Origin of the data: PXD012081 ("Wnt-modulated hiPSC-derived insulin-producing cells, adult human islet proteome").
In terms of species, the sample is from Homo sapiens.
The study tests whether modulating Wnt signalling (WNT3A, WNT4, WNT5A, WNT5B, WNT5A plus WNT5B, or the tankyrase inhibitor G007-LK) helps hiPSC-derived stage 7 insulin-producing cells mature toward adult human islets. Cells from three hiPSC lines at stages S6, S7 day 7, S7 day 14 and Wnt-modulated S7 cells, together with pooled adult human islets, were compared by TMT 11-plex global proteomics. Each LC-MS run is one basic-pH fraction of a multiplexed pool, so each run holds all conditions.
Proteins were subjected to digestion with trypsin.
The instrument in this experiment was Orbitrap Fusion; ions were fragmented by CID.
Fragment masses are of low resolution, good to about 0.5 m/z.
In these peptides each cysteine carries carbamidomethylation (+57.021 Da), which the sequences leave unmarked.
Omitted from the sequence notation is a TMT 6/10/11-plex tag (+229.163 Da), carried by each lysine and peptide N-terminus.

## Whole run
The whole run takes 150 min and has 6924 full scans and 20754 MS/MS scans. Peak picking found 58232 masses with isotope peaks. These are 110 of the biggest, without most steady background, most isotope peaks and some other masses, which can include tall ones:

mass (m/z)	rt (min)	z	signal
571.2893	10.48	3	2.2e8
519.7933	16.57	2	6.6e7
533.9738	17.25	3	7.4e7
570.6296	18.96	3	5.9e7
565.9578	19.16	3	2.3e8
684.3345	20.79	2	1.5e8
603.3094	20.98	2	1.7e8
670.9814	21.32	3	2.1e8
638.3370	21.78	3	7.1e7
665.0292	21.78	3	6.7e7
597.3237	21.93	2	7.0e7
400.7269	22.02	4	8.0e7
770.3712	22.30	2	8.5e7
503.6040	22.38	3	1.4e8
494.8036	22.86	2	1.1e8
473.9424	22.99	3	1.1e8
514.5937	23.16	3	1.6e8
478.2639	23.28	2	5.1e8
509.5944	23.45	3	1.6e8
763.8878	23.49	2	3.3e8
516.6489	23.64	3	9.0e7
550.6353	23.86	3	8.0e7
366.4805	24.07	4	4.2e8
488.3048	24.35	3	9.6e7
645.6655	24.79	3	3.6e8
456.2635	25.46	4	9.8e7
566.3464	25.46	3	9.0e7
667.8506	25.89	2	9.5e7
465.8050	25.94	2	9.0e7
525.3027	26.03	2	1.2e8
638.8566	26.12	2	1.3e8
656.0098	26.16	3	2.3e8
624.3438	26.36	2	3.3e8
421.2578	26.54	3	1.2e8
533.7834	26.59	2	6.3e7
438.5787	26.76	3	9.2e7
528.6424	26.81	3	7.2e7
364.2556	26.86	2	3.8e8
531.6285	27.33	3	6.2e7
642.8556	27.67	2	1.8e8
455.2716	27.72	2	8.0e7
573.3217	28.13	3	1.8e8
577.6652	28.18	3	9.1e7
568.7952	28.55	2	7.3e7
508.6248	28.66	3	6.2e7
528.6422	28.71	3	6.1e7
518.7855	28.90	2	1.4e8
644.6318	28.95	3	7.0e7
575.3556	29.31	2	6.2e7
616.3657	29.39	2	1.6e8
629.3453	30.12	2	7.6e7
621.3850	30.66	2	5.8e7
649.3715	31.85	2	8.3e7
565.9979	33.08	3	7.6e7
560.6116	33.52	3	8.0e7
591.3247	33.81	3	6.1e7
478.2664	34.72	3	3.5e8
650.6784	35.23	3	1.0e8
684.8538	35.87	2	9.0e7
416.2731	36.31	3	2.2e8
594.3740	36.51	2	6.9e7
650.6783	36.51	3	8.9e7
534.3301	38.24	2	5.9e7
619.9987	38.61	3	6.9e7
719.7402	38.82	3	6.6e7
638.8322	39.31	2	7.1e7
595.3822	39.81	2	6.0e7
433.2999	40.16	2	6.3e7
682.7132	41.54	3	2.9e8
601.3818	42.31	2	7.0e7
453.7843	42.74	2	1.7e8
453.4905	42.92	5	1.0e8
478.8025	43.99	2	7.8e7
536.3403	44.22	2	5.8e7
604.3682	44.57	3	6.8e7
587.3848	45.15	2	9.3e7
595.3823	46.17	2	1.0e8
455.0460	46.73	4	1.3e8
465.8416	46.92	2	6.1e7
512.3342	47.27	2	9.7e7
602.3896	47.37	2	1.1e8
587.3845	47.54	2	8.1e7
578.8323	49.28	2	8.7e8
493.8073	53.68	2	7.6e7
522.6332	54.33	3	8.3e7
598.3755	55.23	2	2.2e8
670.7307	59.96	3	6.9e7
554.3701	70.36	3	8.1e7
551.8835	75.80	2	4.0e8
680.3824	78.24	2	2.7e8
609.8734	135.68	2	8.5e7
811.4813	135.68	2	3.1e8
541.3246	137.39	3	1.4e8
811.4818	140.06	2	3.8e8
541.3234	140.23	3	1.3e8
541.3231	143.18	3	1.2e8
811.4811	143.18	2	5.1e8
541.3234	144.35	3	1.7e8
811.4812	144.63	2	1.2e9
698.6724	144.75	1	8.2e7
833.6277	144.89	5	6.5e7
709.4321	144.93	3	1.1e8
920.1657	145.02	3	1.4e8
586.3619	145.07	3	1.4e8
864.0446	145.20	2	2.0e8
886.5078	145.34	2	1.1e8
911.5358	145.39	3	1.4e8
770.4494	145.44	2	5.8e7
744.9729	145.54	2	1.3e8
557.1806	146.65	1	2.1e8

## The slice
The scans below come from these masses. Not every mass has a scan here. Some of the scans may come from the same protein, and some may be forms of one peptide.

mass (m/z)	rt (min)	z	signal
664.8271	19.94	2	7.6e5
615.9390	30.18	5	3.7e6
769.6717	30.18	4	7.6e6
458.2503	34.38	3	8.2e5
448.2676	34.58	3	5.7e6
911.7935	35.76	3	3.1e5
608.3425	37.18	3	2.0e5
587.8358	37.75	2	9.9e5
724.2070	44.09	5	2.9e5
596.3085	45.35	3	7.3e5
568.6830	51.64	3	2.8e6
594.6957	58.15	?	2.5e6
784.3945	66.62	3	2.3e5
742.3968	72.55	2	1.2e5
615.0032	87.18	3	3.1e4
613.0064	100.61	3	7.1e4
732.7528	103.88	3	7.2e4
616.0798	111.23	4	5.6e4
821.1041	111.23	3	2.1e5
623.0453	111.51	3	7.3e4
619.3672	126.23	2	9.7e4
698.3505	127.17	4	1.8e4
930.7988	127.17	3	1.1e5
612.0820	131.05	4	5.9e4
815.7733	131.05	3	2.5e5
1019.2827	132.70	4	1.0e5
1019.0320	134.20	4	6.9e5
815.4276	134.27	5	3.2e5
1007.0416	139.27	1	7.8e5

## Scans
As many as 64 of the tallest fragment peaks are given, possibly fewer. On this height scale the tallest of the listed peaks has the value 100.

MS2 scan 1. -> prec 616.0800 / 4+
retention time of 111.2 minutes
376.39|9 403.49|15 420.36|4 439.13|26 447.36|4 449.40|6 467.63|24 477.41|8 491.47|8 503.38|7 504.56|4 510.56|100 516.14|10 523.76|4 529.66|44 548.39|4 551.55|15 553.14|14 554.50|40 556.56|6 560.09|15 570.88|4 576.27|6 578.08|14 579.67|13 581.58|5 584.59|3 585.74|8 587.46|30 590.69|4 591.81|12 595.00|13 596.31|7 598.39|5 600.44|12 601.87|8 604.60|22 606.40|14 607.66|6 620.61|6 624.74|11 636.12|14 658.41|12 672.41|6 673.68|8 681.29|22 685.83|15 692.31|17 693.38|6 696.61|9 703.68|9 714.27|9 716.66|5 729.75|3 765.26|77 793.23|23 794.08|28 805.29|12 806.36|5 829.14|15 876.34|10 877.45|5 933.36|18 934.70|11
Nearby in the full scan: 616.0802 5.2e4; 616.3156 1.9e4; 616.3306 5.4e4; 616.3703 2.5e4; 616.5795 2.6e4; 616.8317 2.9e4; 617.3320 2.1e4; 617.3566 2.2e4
Sequence: YEVALAGPALELHNCM[Oxidation]AK
Estimated confidence: firm
Peak labels: 510.56 = y11 3+; 765.26 = y11 2+; 529.66 = y12 3+; 933.36 = b7; 692.31 = b4; 551.55 = b9 2+; 829.14 = y13 2+; 805.29 = b5; 934.70 = b15 2+; 376.39 = y1; 503.38 = y6 2+; 693.38 = b4 iso1; 806.36 = b5 iso1; 716.66 = y10 2+; 447.36 = y2

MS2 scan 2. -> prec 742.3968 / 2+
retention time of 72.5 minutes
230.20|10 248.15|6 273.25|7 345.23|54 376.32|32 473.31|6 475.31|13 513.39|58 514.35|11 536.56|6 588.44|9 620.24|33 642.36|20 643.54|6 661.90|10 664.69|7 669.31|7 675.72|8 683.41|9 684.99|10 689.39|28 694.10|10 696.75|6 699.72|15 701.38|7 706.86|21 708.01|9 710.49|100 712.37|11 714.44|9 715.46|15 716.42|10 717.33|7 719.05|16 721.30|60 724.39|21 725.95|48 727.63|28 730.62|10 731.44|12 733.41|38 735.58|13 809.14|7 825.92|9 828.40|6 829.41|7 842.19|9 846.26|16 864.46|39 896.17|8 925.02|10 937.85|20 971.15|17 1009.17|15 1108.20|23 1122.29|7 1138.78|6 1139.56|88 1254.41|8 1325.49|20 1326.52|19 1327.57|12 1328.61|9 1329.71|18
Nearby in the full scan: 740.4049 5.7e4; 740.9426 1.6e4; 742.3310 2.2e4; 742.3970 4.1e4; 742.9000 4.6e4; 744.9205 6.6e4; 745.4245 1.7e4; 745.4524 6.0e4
Sequence: N[Deamidated]CDEFLVK
Estimated confidence: firm
Peak labels: 1139.56 = y7; 345.23 = b1; 864.46 = y5; 733.41 = p-H2O 2+; 620.24 = b3; 376.32 = y1; 475.31 = y2; 735.58 = y4; 588.44 = y3; 896.17 = b5

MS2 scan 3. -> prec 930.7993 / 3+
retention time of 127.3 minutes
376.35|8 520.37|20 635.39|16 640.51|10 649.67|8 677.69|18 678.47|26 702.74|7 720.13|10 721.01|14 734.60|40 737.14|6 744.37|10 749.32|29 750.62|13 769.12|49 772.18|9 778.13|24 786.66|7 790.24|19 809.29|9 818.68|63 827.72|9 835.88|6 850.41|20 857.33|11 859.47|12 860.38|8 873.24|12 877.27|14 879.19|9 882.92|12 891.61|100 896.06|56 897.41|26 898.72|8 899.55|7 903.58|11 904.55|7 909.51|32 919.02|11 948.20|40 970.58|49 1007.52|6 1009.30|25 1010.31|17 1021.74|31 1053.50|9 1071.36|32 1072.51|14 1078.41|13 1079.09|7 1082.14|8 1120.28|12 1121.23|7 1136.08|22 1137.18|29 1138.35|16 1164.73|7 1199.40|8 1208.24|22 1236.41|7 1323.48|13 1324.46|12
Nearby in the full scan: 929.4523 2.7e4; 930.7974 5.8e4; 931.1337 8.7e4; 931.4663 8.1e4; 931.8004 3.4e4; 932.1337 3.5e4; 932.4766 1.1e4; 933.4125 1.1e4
Sequence: EM[Oxidation]EHYFSQGLSVQLFNDGSK
Estimated confidence: firm
Peak labels: 891.61 = b13 2+; 896.06 = y6; 734.60 = b10 2+; 948.20 = b14 2+; 1021.74 = b15 2+; 749.32 = y5; 1009.30 = y7; 778.13 = b11 2+; 1136.08 = b17 2+; 1208.24 = b19 2+; 520.37 = y3; 677.69 = b9 2+; 1010.31 = y7 iso1; 635.39 = y4 or b3; 1078.41 = b16 2+ or y17 2+; 1323.48 = y10; 1324.46 = y10 iso1; 772.18 = b4; 827.72 = b12 2+; 376.35 = y1; 1164.73 = b18 2+; 1236.41 = y9

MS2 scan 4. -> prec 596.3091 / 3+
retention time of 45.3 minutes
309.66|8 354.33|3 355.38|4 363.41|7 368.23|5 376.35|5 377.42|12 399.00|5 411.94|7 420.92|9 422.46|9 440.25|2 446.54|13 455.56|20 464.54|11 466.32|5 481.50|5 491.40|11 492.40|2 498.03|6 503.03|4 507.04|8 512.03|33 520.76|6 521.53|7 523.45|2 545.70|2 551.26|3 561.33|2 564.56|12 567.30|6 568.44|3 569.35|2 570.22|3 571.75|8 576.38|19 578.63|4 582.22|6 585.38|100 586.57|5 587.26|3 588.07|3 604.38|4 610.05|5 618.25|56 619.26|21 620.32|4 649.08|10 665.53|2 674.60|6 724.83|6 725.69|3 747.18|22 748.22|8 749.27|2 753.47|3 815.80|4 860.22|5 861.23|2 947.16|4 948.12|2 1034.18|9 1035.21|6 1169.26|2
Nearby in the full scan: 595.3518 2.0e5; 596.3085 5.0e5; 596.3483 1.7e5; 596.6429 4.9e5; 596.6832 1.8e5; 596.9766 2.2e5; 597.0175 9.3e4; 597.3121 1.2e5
Sequence: VHTWSSLEPVCSR
Estimated confidence: firm
Peak labels: 585.38 = b8 2+; 618.25 = y5; 512.03 = b7-H2O 2+; 747.18 = y6; 619.26 = y5 iso1; 576.38 = b8-H2O 2+; 377.42 = b4 2+; 464.54 = b6 2+; 420.92 = b5 2+; 309.66 = y5 2+; 748.22 = y6 iso1; 520.76 = b7 2+; 567.30 = b3; 466.32 = b2; 753.47 = b4; 568.44 = b3 iso1

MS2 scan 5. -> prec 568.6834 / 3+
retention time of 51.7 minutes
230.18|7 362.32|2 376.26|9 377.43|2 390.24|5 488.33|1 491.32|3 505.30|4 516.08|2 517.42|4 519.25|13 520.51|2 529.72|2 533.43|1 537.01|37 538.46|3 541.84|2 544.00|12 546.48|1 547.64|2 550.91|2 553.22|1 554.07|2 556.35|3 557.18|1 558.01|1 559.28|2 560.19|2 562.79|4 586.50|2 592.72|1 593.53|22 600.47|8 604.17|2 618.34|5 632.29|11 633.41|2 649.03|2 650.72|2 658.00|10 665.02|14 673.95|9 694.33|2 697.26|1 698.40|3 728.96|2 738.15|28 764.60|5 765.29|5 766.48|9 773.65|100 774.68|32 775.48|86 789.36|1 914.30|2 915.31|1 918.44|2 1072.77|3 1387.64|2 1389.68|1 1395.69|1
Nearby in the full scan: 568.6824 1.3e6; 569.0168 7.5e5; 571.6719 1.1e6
Sequence: CELPKLEK
Estimated confidence: firm
Peak labels: 537.01 = y5 2+; 593.53 = y6 2+; 665.02 = b7 2+; 519.25 = b2; 544.00 = b5 2+; 632.29 = b3; 658.00 = y7 2+; 376.26 = y1; 390.24 = b1; 618.34 = y3; 562.79 = p-H2O 3+; 505.30 = y2; 1072.77 = y5; 491.32 = a2; 362.32 = a1; 377.43 = y1 iso1; 633.41 = b3 iso1

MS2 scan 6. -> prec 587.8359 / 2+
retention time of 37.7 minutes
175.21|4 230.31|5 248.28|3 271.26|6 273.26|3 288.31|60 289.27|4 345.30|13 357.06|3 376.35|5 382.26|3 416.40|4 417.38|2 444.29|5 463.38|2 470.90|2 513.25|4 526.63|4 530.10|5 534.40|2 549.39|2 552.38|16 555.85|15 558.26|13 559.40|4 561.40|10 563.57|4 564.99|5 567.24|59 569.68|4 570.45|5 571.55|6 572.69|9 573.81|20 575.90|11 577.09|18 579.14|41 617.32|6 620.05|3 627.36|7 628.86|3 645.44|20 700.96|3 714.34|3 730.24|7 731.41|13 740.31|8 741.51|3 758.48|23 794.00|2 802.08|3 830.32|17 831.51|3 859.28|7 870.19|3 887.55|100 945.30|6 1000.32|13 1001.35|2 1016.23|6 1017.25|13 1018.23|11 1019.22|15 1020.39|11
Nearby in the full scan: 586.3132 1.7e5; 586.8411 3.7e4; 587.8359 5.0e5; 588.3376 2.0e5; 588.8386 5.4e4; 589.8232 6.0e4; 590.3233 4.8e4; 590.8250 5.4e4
Sequence: DVNSIELR
Estimated confidence: firm
Peak labels: 887.55 = b6; 288.31 = y2; 579.14 = p-H2O 2+; 758.48 = b5; 645.44 = b4; 345.30 = b1; 731.41 = y6; 558.26 = b3; 627.36 = b4-H2O; 271.26 = y2-NH3; 444.29 = b2; 175.21 = y1; 416.40 = a2; 559.40 = b3 iso1; 714.34 = y6-NH3

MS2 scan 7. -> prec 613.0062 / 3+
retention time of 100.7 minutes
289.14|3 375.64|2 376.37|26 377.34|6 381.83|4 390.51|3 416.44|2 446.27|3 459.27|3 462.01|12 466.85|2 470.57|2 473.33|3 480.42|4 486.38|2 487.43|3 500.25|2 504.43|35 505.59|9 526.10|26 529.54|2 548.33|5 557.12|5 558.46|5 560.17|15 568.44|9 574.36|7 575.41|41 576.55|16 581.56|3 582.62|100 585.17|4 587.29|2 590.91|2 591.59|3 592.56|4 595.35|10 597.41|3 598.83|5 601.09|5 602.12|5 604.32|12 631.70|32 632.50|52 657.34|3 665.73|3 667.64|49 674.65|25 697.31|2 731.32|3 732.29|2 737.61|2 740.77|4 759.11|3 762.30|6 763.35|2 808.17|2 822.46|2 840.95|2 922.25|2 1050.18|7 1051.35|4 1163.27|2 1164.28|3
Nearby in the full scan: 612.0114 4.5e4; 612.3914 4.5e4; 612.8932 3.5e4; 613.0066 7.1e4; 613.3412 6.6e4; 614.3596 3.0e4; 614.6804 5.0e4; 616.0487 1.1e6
Sequence: AAQDFCQLVAQK
Estimated confidence: firm
Peak labels: 582.62 = b8 2+; 667.64 = b10 2+; 575.41 = y3; 504.43 = y2; 631.70 = b9 2+; 376.37 = y1; 526.10 = b7 2+; 674.65 = y4; 576.55 = y3 iso1; 462.01 = b6 2+; 505.59 = y2 iso1; 377.34 = y1 iso1; 597.41 = b4-H2O; 486.38 = y2-H2O; 500.25 = b3

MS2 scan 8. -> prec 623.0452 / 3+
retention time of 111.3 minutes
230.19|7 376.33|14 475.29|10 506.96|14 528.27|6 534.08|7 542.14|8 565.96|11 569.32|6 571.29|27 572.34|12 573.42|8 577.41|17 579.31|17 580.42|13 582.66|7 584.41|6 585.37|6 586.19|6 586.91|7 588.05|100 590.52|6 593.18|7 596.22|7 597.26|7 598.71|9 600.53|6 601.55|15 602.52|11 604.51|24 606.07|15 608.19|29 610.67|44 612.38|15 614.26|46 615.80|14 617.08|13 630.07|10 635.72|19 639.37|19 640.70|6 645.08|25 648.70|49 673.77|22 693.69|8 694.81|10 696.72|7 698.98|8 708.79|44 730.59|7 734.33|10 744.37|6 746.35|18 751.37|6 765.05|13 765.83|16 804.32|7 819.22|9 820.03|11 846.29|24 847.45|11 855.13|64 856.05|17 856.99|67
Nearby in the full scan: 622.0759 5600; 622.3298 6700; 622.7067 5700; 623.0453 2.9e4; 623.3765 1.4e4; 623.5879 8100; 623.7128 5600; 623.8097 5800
Sequence: GLAAIKFEGAIYR
Estimated confidence: firm
Peak labels: 855.13 = y7; 708.79 = b10 2+; 645.08 = b8 2+; 673.77 = b9 2+; 579.31 = y5; 856.05 = y7 iso1; 765.83 = b11 2+; 506.96 = b6 2+; 617.08 = p-H2O 3+; 734.33 = y11 2+; 698.98 = y10 2+; 542.14 = b4

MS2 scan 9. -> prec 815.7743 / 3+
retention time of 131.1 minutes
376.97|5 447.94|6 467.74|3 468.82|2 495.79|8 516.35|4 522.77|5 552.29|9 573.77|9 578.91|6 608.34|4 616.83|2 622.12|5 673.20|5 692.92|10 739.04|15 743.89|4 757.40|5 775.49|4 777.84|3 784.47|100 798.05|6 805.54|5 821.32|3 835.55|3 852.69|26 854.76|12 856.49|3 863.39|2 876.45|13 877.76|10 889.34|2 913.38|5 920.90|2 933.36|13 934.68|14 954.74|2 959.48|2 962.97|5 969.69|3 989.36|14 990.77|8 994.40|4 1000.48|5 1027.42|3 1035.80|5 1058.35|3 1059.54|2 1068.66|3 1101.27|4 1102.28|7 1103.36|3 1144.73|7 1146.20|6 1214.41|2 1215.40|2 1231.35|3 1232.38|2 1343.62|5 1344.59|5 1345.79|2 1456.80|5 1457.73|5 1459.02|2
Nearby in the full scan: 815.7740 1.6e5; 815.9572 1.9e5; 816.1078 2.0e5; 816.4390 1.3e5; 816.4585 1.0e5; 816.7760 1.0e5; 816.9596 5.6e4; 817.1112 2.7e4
Against scan 1, the neutral mass is about 15.99 Da lighter. The peaks in common include that scan's b5, b7 and b15 2+.
Sequence: YEVALAGPALELHNCMAK
Estimated confidence: firm
Peak labels: 934.68 = b15 2+; 989.36 = y6; 876.45 = b6; 933.36 = b7; 854.76 = b14 2+; 877.76 = y14 2+; 552.29 = y7 2+; 1456.80 = b12; 805.54 = b5; 1457.73 = b12 iso1; 1343.62 = b11

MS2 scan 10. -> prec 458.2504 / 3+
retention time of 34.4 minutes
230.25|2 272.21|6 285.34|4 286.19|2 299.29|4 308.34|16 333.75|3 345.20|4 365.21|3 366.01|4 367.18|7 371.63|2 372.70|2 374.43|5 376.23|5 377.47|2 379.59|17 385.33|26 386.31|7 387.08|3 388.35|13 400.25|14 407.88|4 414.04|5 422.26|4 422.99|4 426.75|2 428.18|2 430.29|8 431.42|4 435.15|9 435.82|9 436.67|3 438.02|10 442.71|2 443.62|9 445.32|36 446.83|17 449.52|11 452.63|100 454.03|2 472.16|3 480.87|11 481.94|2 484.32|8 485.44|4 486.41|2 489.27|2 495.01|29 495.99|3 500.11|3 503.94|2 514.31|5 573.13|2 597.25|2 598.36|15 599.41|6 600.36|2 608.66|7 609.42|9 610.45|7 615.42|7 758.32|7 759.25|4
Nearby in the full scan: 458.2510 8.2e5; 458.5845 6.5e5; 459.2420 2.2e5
Sequence: HFTCNVLPR
Estimated confidence: firm
Peak labels: 452.63 = p-H2O 3+; 445.32 = b5 2+; 495.01 = b6 2+ or y8-H2O 2+; 385.33 = y3; 308.34 = b3 2+; 598.36 = y5; 388.35 = b4 2+; 430.29 = y7 2+; 484.32 = y4; 615.42 = b3; 386.31 = y3 iso1; 758.32 = y6; 599.41 = y5 iso1; 272.21 = y2; 514.31 = b2; 759.25 = y6 iso1; 503.94 = y8 2+

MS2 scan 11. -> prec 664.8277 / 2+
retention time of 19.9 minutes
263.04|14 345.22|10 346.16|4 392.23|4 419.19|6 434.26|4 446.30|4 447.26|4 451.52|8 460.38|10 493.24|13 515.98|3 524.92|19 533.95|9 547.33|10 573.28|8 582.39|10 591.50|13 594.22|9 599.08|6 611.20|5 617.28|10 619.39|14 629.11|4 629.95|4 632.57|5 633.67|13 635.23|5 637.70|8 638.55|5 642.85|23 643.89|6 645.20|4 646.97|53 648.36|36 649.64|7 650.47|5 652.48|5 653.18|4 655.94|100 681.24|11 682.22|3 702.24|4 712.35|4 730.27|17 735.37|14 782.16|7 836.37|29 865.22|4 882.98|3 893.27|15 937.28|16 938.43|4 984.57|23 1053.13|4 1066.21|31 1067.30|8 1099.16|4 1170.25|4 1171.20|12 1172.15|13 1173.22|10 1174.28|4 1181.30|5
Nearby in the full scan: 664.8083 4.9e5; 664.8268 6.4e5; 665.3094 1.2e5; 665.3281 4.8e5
Sequence: DTGNLYCTR
Estimated confidence: firm
Peak labels: 655.94 = p-H2O 2+; 984.57 = y8; 730.27 = b5; 893.27 = b6; 345.22 = b1; 617.28 = b4; 419.19 = y3-NH3; 446.30 = b2

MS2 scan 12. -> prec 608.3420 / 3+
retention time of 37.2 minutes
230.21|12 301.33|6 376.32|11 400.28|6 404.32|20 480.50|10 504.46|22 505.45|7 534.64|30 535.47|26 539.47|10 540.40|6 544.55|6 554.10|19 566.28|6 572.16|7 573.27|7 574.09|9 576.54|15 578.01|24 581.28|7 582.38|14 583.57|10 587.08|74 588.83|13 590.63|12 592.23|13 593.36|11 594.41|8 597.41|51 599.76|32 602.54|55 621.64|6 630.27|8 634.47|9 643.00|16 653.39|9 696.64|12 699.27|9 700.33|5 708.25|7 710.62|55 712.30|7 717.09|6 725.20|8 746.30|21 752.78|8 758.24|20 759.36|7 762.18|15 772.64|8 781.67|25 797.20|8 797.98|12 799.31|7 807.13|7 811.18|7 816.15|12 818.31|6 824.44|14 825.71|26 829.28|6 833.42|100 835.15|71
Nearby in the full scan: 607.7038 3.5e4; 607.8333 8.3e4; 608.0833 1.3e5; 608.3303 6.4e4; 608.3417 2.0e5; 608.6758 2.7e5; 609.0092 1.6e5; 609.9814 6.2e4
Sequence: AVSDKFSPEAASR
Estimated confidence: firm
Peak labels: 710.62 = b9 2+; 597.41 = b7 2+; 781.67 = b11 2+; 746.30 = b10 2+; 404.32 = y4; 554.10 = b6 2+; 762.18 = y12 2+; 816.15 = b12-H2O 2+; 480.50 = b5 2+; 630.27 = y6; 712.30 = y11 2+; 400.28 = b2; 301.33 = b1

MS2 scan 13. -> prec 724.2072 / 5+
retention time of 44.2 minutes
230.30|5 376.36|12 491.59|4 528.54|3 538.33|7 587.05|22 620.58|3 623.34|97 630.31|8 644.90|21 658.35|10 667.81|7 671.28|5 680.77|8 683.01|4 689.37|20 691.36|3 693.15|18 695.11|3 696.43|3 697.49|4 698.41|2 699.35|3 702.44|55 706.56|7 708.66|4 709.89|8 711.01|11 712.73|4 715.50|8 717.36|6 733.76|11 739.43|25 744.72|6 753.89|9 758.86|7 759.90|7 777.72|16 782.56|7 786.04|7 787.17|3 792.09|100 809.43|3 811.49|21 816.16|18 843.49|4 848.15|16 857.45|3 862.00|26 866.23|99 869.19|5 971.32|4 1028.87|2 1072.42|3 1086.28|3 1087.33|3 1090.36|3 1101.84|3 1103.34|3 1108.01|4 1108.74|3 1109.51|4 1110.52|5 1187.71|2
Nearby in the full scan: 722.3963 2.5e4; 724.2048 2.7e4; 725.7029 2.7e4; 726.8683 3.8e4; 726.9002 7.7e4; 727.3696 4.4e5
Sequence: QVEKNDDDQKIEQDGIKPEDK
Estimated confidence: firm
Peak labels: 792.09 = b14 3+; 623.34 = y7 2+; 739.43 = y13 3+; 587.05 = b6 2+; 816.16 = y15 3+; 777.72 = y14 3+; 376.36 = y1; 711.01 = b12 3+; 680.77 = y8 2+; 630.31 = b10 3+; 717.36 = y4; 699.35 = y4-H2O; 1187.71 = y6

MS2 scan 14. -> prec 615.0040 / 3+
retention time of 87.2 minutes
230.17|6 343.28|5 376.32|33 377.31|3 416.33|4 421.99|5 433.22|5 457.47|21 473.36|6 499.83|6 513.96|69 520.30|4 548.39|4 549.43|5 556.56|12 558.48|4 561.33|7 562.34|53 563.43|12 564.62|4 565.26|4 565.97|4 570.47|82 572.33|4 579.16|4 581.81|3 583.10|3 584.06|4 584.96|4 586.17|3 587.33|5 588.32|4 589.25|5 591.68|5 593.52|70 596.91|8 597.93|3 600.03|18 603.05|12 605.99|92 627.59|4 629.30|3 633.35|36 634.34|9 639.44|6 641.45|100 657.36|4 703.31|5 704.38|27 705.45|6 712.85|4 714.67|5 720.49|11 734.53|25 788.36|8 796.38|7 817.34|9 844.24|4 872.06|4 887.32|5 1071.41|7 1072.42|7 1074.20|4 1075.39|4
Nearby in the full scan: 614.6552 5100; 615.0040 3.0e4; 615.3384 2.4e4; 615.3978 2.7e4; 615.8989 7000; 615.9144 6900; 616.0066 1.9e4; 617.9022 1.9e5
Sequence: ADCHEALLAAWK
Estimated confidence: firm
Peak labels: 641.45 = b10 2+; 605.99 = b9 2+; 570.47 = b8 2+; 513.96 = b7 2+; 562.34 = y2; 633.35 = y3; 376.32 = y1; 704.38 = y4; 734.53 = b11 2+; 457.47 = b6 2+ or y6-NH3 2+; 563.43 = y2 iso1; 817.34 = y5; 596.91 = b9-H2O 2+; 705.45 = y4 iso1; 416.33 = b2; 565.97 = y8 2+; 377.31 = y1 iso1

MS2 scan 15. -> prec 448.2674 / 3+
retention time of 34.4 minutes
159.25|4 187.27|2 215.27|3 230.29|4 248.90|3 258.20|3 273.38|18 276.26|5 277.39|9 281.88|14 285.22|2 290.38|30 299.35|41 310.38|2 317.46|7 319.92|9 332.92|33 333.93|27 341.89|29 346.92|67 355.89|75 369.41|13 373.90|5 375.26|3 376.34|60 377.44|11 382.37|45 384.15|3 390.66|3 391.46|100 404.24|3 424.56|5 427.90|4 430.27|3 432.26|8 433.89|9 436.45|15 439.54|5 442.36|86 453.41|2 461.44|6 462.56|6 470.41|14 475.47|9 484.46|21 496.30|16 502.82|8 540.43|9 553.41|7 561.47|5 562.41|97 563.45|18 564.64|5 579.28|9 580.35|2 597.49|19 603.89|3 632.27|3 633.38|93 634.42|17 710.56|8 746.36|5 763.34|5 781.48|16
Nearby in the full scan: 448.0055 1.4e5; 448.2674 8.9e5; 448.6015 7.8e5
Sequence: EHTLAWK
Estimated confidence: firm
Peak labels: 391.46 = b5 2+; 562.41 = y2; 633.38 = y3; 442.36 = p-H2O 3+; 355.89 = b4 2+; 346.92 = b4-H2O 2+; 376.34 = y1; 382.37 = b5-H2O 2+; 299.35 = b3 2+; 484.46 = b6 2+; 597.49 = b3; 563.45 = y2 iso1; 634.42 = y3 iso1; 781.48 = b5; 496.30 = b2; 281.88 = y2 2+; 377.44 = y1 iso1; 475.47 = b6-H2O 2+; 579.28 = b3-H2O; 710.56 = b4; 373.90 = y4 2+; 159.25 = immonium W; 580.35 = b3-H2O iso1

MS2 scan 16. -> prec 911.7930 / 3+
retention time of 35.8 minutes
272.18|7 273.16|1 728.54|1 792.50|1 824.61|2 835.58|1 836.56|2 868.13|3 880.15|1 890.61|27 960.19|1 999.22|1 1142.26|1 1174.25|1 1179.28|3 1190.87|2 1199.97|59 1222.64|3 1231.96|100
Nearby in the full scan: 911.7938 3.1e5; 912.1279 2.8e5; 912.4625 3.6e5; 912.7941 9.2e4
Sequence: M[Oxidation]PTQSEEEKLSPSPTTEDPR
Estimated confidence: good
Peak labels: 1231.96 = b18 2+; 1199.97 = y11; 272.18 = y2; 1179.28 = y19 2+; 868.13 = b11 2+; 1222.64 = b18-H2O 2+; 824.61 = b10 2+

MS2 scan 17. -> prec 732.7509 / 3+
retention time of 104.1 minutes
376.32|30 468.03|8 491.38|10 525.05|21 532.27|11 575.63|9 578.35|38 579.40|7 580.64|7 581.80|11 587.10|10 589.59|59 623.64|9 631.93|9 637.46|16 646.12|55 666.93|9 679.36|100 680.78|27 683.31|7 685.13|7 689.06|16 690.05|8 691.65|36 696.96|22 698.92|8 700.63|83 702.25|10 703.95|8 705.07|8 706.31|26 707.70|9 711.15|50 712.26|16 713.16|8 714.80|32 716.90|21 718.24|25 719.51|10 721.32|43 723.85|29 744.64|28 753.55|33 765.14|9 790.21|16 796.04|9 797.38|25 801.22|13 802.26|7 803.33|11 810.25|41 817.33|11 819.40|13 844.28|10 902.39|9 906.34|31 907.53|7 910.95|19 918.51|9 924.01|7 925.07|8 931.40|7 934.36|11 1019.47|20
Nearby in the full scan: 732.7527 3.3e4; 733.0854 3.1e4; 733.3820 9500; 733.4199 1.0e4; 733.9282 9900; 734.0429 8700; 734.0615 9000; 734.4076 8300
Sequence: VLNLQHNELSQLSDK
Estimated confidence: firm
Peak labels: 700.63 = y10 2+; 589.59 = b8 2+; 646.12 = b9 2+; 810.25 = b12 2+; 578.35 = y3; 691.65 = y4 or y10-H2O 2+; 753.55 = b11 2+; 906.34 = y6; 376.32 = y1; 797.38 = b5; 525.05 = b7 2+; 1019.47 = y7; 910.95 = b14 2+; 819.40 = y5; 934.36 = b6 or y14 2+; 491.38 = y2; 631.93 = y9 2+; 468.03 = b6 2+; 579.40 = y3 iso1; 907.53 = y6 iso1

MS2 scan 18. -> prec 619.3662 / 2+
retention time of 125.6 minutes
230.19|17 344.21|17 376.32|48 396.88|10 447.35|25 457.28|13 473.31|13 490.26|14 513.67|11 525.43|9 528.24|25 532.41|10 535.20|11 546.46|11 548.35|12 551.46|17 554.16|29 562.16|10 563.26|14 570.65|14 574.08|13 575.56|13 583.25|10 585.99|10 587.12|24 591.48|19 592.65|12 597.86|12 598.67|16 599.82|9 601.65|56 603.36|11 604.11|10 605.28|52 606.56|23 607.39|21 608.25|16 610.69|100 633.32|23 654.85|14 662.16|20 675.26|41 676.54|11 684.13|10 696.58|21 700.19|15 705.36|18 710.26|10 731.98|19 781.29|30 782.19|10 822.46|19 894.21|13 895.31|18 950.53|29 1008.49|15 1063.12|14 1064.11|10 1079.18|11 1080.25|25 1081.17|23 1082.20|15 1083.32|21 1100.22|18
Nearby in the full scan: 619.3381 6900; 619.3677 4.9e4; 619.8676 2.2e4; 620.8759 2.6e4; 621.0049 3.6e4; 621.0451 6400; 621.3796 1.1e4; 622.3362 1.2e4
Sequence: NLAFFQLR
Estimated confidence: firm
Peak labels: 610.69 = p-H2O 2+; 675.26 = b4; 781.29 = y6; 950.53 = b6; 528.24 = b3; 822.46 = b5; 344.21 = b1; 563.26 = y4; 457.28 = b2; 782.19 = y6 iso1; 710.26 = y5

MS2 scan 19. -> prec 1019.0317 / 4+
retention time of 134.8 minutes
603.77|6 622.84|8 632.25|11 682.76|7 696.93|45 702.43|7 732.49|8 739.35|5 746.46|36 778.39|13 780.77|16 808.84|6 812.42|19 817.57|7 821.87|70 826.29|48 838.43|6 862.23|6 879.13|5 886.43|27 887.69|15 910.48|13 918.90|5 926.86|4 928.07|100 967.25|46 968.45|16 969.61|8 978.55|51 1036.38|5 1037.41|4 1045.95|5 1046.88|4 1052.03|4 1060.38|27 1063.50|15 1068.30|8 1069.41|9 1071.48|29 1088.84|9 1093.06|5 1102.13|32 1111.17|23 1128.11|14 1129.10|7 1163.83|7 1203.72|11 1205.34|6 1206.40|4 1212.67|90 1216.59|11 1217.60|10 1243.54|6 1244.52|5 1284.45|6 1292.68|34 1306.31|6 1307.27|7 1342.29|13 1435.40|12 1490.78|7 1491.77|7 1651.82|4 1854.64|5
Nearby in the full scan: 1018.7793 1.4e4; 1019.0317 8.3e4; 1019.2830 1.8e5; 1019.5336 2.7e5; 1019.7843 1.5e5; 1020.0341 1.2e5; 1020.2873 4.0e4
Sequence: AFQYVETHGEVCPANWTPDSPTIKPSPAASK
Estimated confidence: firm
Peak labels: 1212.67 = y19 2+; 821.87 = y12 2+; 978.55 = y15 2+; 826.29 = b12 2+; 967.25 = b15 2+; 1292.68 = y20 2+; 1071.48 = y16 2+; 886.43 = y7; 1060.38 = b16 2+; 1063.50 = b24 3+; 1128.11 = y17 2+; 778.39 = y11 2+; 632.25 = b9 2+; 1216.59 = b19 2+; 1490.78 = b11; 702.43 = y5; 1163.83 = y18 2+; 1491.77 = b11 iso1; 838.43 = b5; 1036.38 = y25 3+; 739.35 = b4; 879.13 = y13 2+

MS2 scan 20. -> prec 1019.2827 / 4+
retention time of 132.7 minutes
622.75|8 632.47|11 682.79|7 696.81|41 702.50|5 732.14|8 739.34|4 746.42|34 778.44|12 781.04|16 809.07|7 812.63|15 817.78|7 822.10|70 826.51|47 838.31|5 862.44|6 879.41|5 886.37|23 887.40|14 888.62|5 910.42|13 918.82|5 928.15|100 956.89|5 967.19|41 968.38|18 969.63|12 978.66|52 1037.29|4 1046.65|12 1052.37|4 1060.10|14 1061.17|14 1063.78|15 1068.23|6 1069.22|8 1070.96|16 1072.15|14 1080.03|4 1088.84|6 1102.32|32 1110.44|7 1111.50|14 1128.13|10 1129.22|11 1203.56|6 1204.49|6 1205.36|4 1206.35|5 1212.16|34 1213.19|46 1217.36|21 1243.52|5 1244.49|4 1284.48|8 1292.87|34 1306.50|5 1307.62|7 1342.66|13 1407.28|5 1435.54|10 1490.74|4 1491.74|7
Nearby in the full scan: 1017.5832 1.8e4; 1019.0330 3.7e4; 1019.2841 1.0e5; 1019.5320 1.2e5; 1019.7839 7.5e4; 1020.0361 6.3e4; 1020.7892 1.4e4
Sequence: AFQ[Deamidated]YVETHGEVCPANWTPDSPTIKPSPAASK
Estimated confidence: speculative
Close rivals: AFQYVETHGEVCPANWTPDSPTIKPSPAASK with an M+1 precursor [speculative]
Peak labels under the best match: 826.51 = b12 2+; 696.81 = b10 2+; 967.19 = b15 2+; 1212.16 = y19 2+; 746.42 = b11 2+; 886.37 = y7; 1217.36 = b19 2+; 1070.96 = y16 2+; 1063.78 = b24 3+; 887.40 = y7 iso1; 1111.50 = b17 2+; 910.42 = b14 2+; 632.47 = b9 2+; 1128.13 = y17 2+; 1491.74 = b11; 702.50 = y5

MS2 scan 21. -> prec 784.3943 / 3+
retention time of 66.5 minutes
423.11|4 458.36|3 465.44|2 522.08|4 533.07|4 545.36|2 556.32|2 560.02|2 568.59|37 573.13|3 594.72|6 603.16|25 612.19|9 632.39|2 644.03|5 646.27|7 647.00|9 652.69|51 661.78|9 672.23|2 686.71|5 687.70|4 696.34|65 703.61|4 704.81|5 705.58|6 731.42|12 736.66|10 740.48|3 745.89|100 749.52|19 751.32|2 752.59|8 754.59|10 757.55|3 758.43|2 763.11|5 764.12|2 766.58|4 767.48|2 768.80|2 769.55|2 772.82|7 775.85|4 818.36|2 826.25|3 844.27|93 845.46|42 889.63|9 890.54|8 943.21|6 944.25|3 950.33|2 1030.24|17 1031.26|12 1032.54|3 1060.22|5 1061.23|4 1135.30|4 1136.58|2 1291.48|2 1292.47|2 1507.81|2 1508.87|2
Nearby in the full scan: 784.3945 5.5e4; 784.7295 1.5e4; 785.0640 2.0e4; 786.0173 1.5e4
Sequence: ALRTDYN[Deamidated]ASVSVPDSSGPER
Estimated confidence: fair
Close rivals: ALR[Deamidated]TDYNASVSVPDSSGPER [speculative]
Too few site-determining ions to place the modification firmly.
Peak labels under the best match: 745.89 = b12-NH3 2+ or b12-H2O 2+; 844.27 = y8; 696.34 = b11-NH3 2+ or b11-H2O 2+; 652.69 = b10-H2O 2+ or b10-NH3 2+; 845.46 = y8 iso1; 568.59 = b8 2+; 1030.24 = y10; 1031.26 = y10 iso1; 754.59 = b12 2+; 661.78 = b10 2+; 612.19 = b9 2+; 943.21 = y9; 704.81 = b11 2+; 644.03 = y13 2+; 1135.30 = b8; 826.25 = y8-H2O; 944.25 = y9 iso1; 1508.87 = b12 iso1; 1507.81 = b12

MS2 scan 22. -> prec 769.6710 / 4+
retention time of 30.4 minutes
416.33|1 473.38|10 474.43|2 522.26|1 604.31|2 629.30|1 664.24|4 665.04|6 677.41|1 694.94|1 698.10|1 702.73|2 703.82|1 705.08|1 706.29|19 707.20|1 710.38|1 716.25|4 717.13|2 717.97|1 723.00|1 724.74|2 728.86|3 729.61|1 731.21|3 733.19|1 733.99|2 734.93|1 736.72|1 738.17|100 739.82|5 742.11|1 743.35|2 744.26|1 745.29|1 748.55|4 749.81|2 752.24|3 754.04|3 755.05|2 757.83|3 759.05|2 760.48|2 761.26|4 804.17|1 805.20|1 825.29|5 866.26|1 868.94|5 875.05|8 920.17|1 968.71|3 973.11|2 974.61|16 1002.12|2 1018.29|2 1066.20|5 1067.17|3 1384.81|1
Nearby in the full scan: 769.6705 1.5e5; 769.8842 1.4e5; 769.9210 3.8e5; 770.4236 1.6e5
Sequence: ASTDNSPSSKAEDAPAKEEPK
Estimated confidence: good
Peak labels: 473.38 = y2; 875.05 = b13 2+; 757.83 = y15 3+; 474.43 = y2 iso1

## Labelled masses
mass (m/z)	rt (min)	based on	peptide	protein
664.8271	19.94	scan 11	DTGNLYCTR	DSC2
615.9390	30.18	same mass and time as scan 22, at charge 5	ASTDNSPSSKAEDAPAKEEPK	GAP43
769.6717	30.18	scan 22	ASTDNSPSSKAEDAPAKEEPK	GAP43
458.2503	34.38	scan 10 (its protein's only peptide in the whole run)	HFTCNVLPR	GBE1 (rests on one peptide)
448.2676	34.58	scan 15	EHTLAWK	GART
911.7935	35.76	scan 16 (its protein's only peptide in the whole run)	M[Oxidation]PTQSEEEKLSPSPTTEDPR	MTA3 (rests on one peptide)
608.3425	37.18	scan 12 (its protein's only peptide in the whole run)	AVSDKFSPEAASR	ST7 (rests on one peptide)
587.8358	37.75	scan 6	DVNSIELR	MANBA
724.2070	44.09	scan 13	QVEKNDDDQKIEQDGIKPEDK	GAP43
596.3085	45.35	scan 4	VHTWSSLEPVCSR	MANBA
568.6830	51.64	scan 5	CELPKLEK	KIF5B (or a close relative)
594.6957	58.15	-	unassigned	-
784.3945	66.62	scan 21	ALRTDYN[Deamidated]ASVSVPDSSGPER (site uncertain)	HNRNPK
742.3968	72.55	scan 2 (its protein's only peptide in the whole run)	N[Deamidated]CDEFLVK	ACO1 (rests on one peptide)
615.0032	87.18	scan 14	ADCHEALLAAWK	DHX37
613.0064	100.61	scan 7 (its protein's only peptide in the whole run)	AAQDFCQLVAQK	NUS1 (rests on one peptide)
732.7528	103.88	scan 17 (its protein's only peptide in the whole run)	VLNLQHNELSQLSDK	TLR3 (rests on one peptide)
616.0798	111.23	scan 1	YEVALAGPALELHNCM[Oxidation]AK	BABAM1
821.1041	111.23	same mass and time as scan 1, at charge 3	YEVALAGPALELHNCM[Oxidation]AK	BABAM1
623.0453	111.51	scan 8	GLAAIKFEGAIYR	GART
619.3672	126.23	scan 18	NLAFFQLR	IKBKB
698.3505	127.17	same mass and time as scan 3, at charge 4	EM[Oxidation]EHYFSQGLSVQLFNDGSK	PGM3
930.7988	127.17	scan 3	EM[Oxidation]EHYFSQGLSVQLFNDGSK	PGM3
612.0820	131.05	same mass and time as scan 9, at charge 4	YEVALAGPALELHNCMAK	BABAM1
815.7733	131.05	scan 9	YEVALAGPALELHNCMAK	BABAM1
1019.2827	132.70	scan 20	AFQ[Deamidated]YVETHGEVCPANWTPDSPTIKPSPAASK (only a guess)	PRDX3, if the peptide is right
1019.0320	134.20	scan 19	AFQYVETHGEVCPANWTPDSPTIKPSPAASK	PRDX3
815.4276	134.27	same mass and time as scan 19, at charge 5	AFQYVETHGEVCPANWTPDSPTIKPSPAASK	PRDX3
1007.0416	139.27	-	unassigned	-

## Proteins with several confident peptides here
- Scans 4 and 6: 2 peptides of Beta-mannosidase (MANBA, O00462). These scans cover residues 136-143 and 722-734 of its 879 residues.
- Scans 8 and 15: 2 peptides of Trifunctional purine biosynthetic protein adenosine-3 (GART, P22102). These scans cover residues 14-20 and 406-418 of its 1010 residues.
- Scans 13 and 22: 2 peptides of Neuromodulin (GAP43, P17677). These scans cover residues 10-30 and 146-166 of its 238 residues.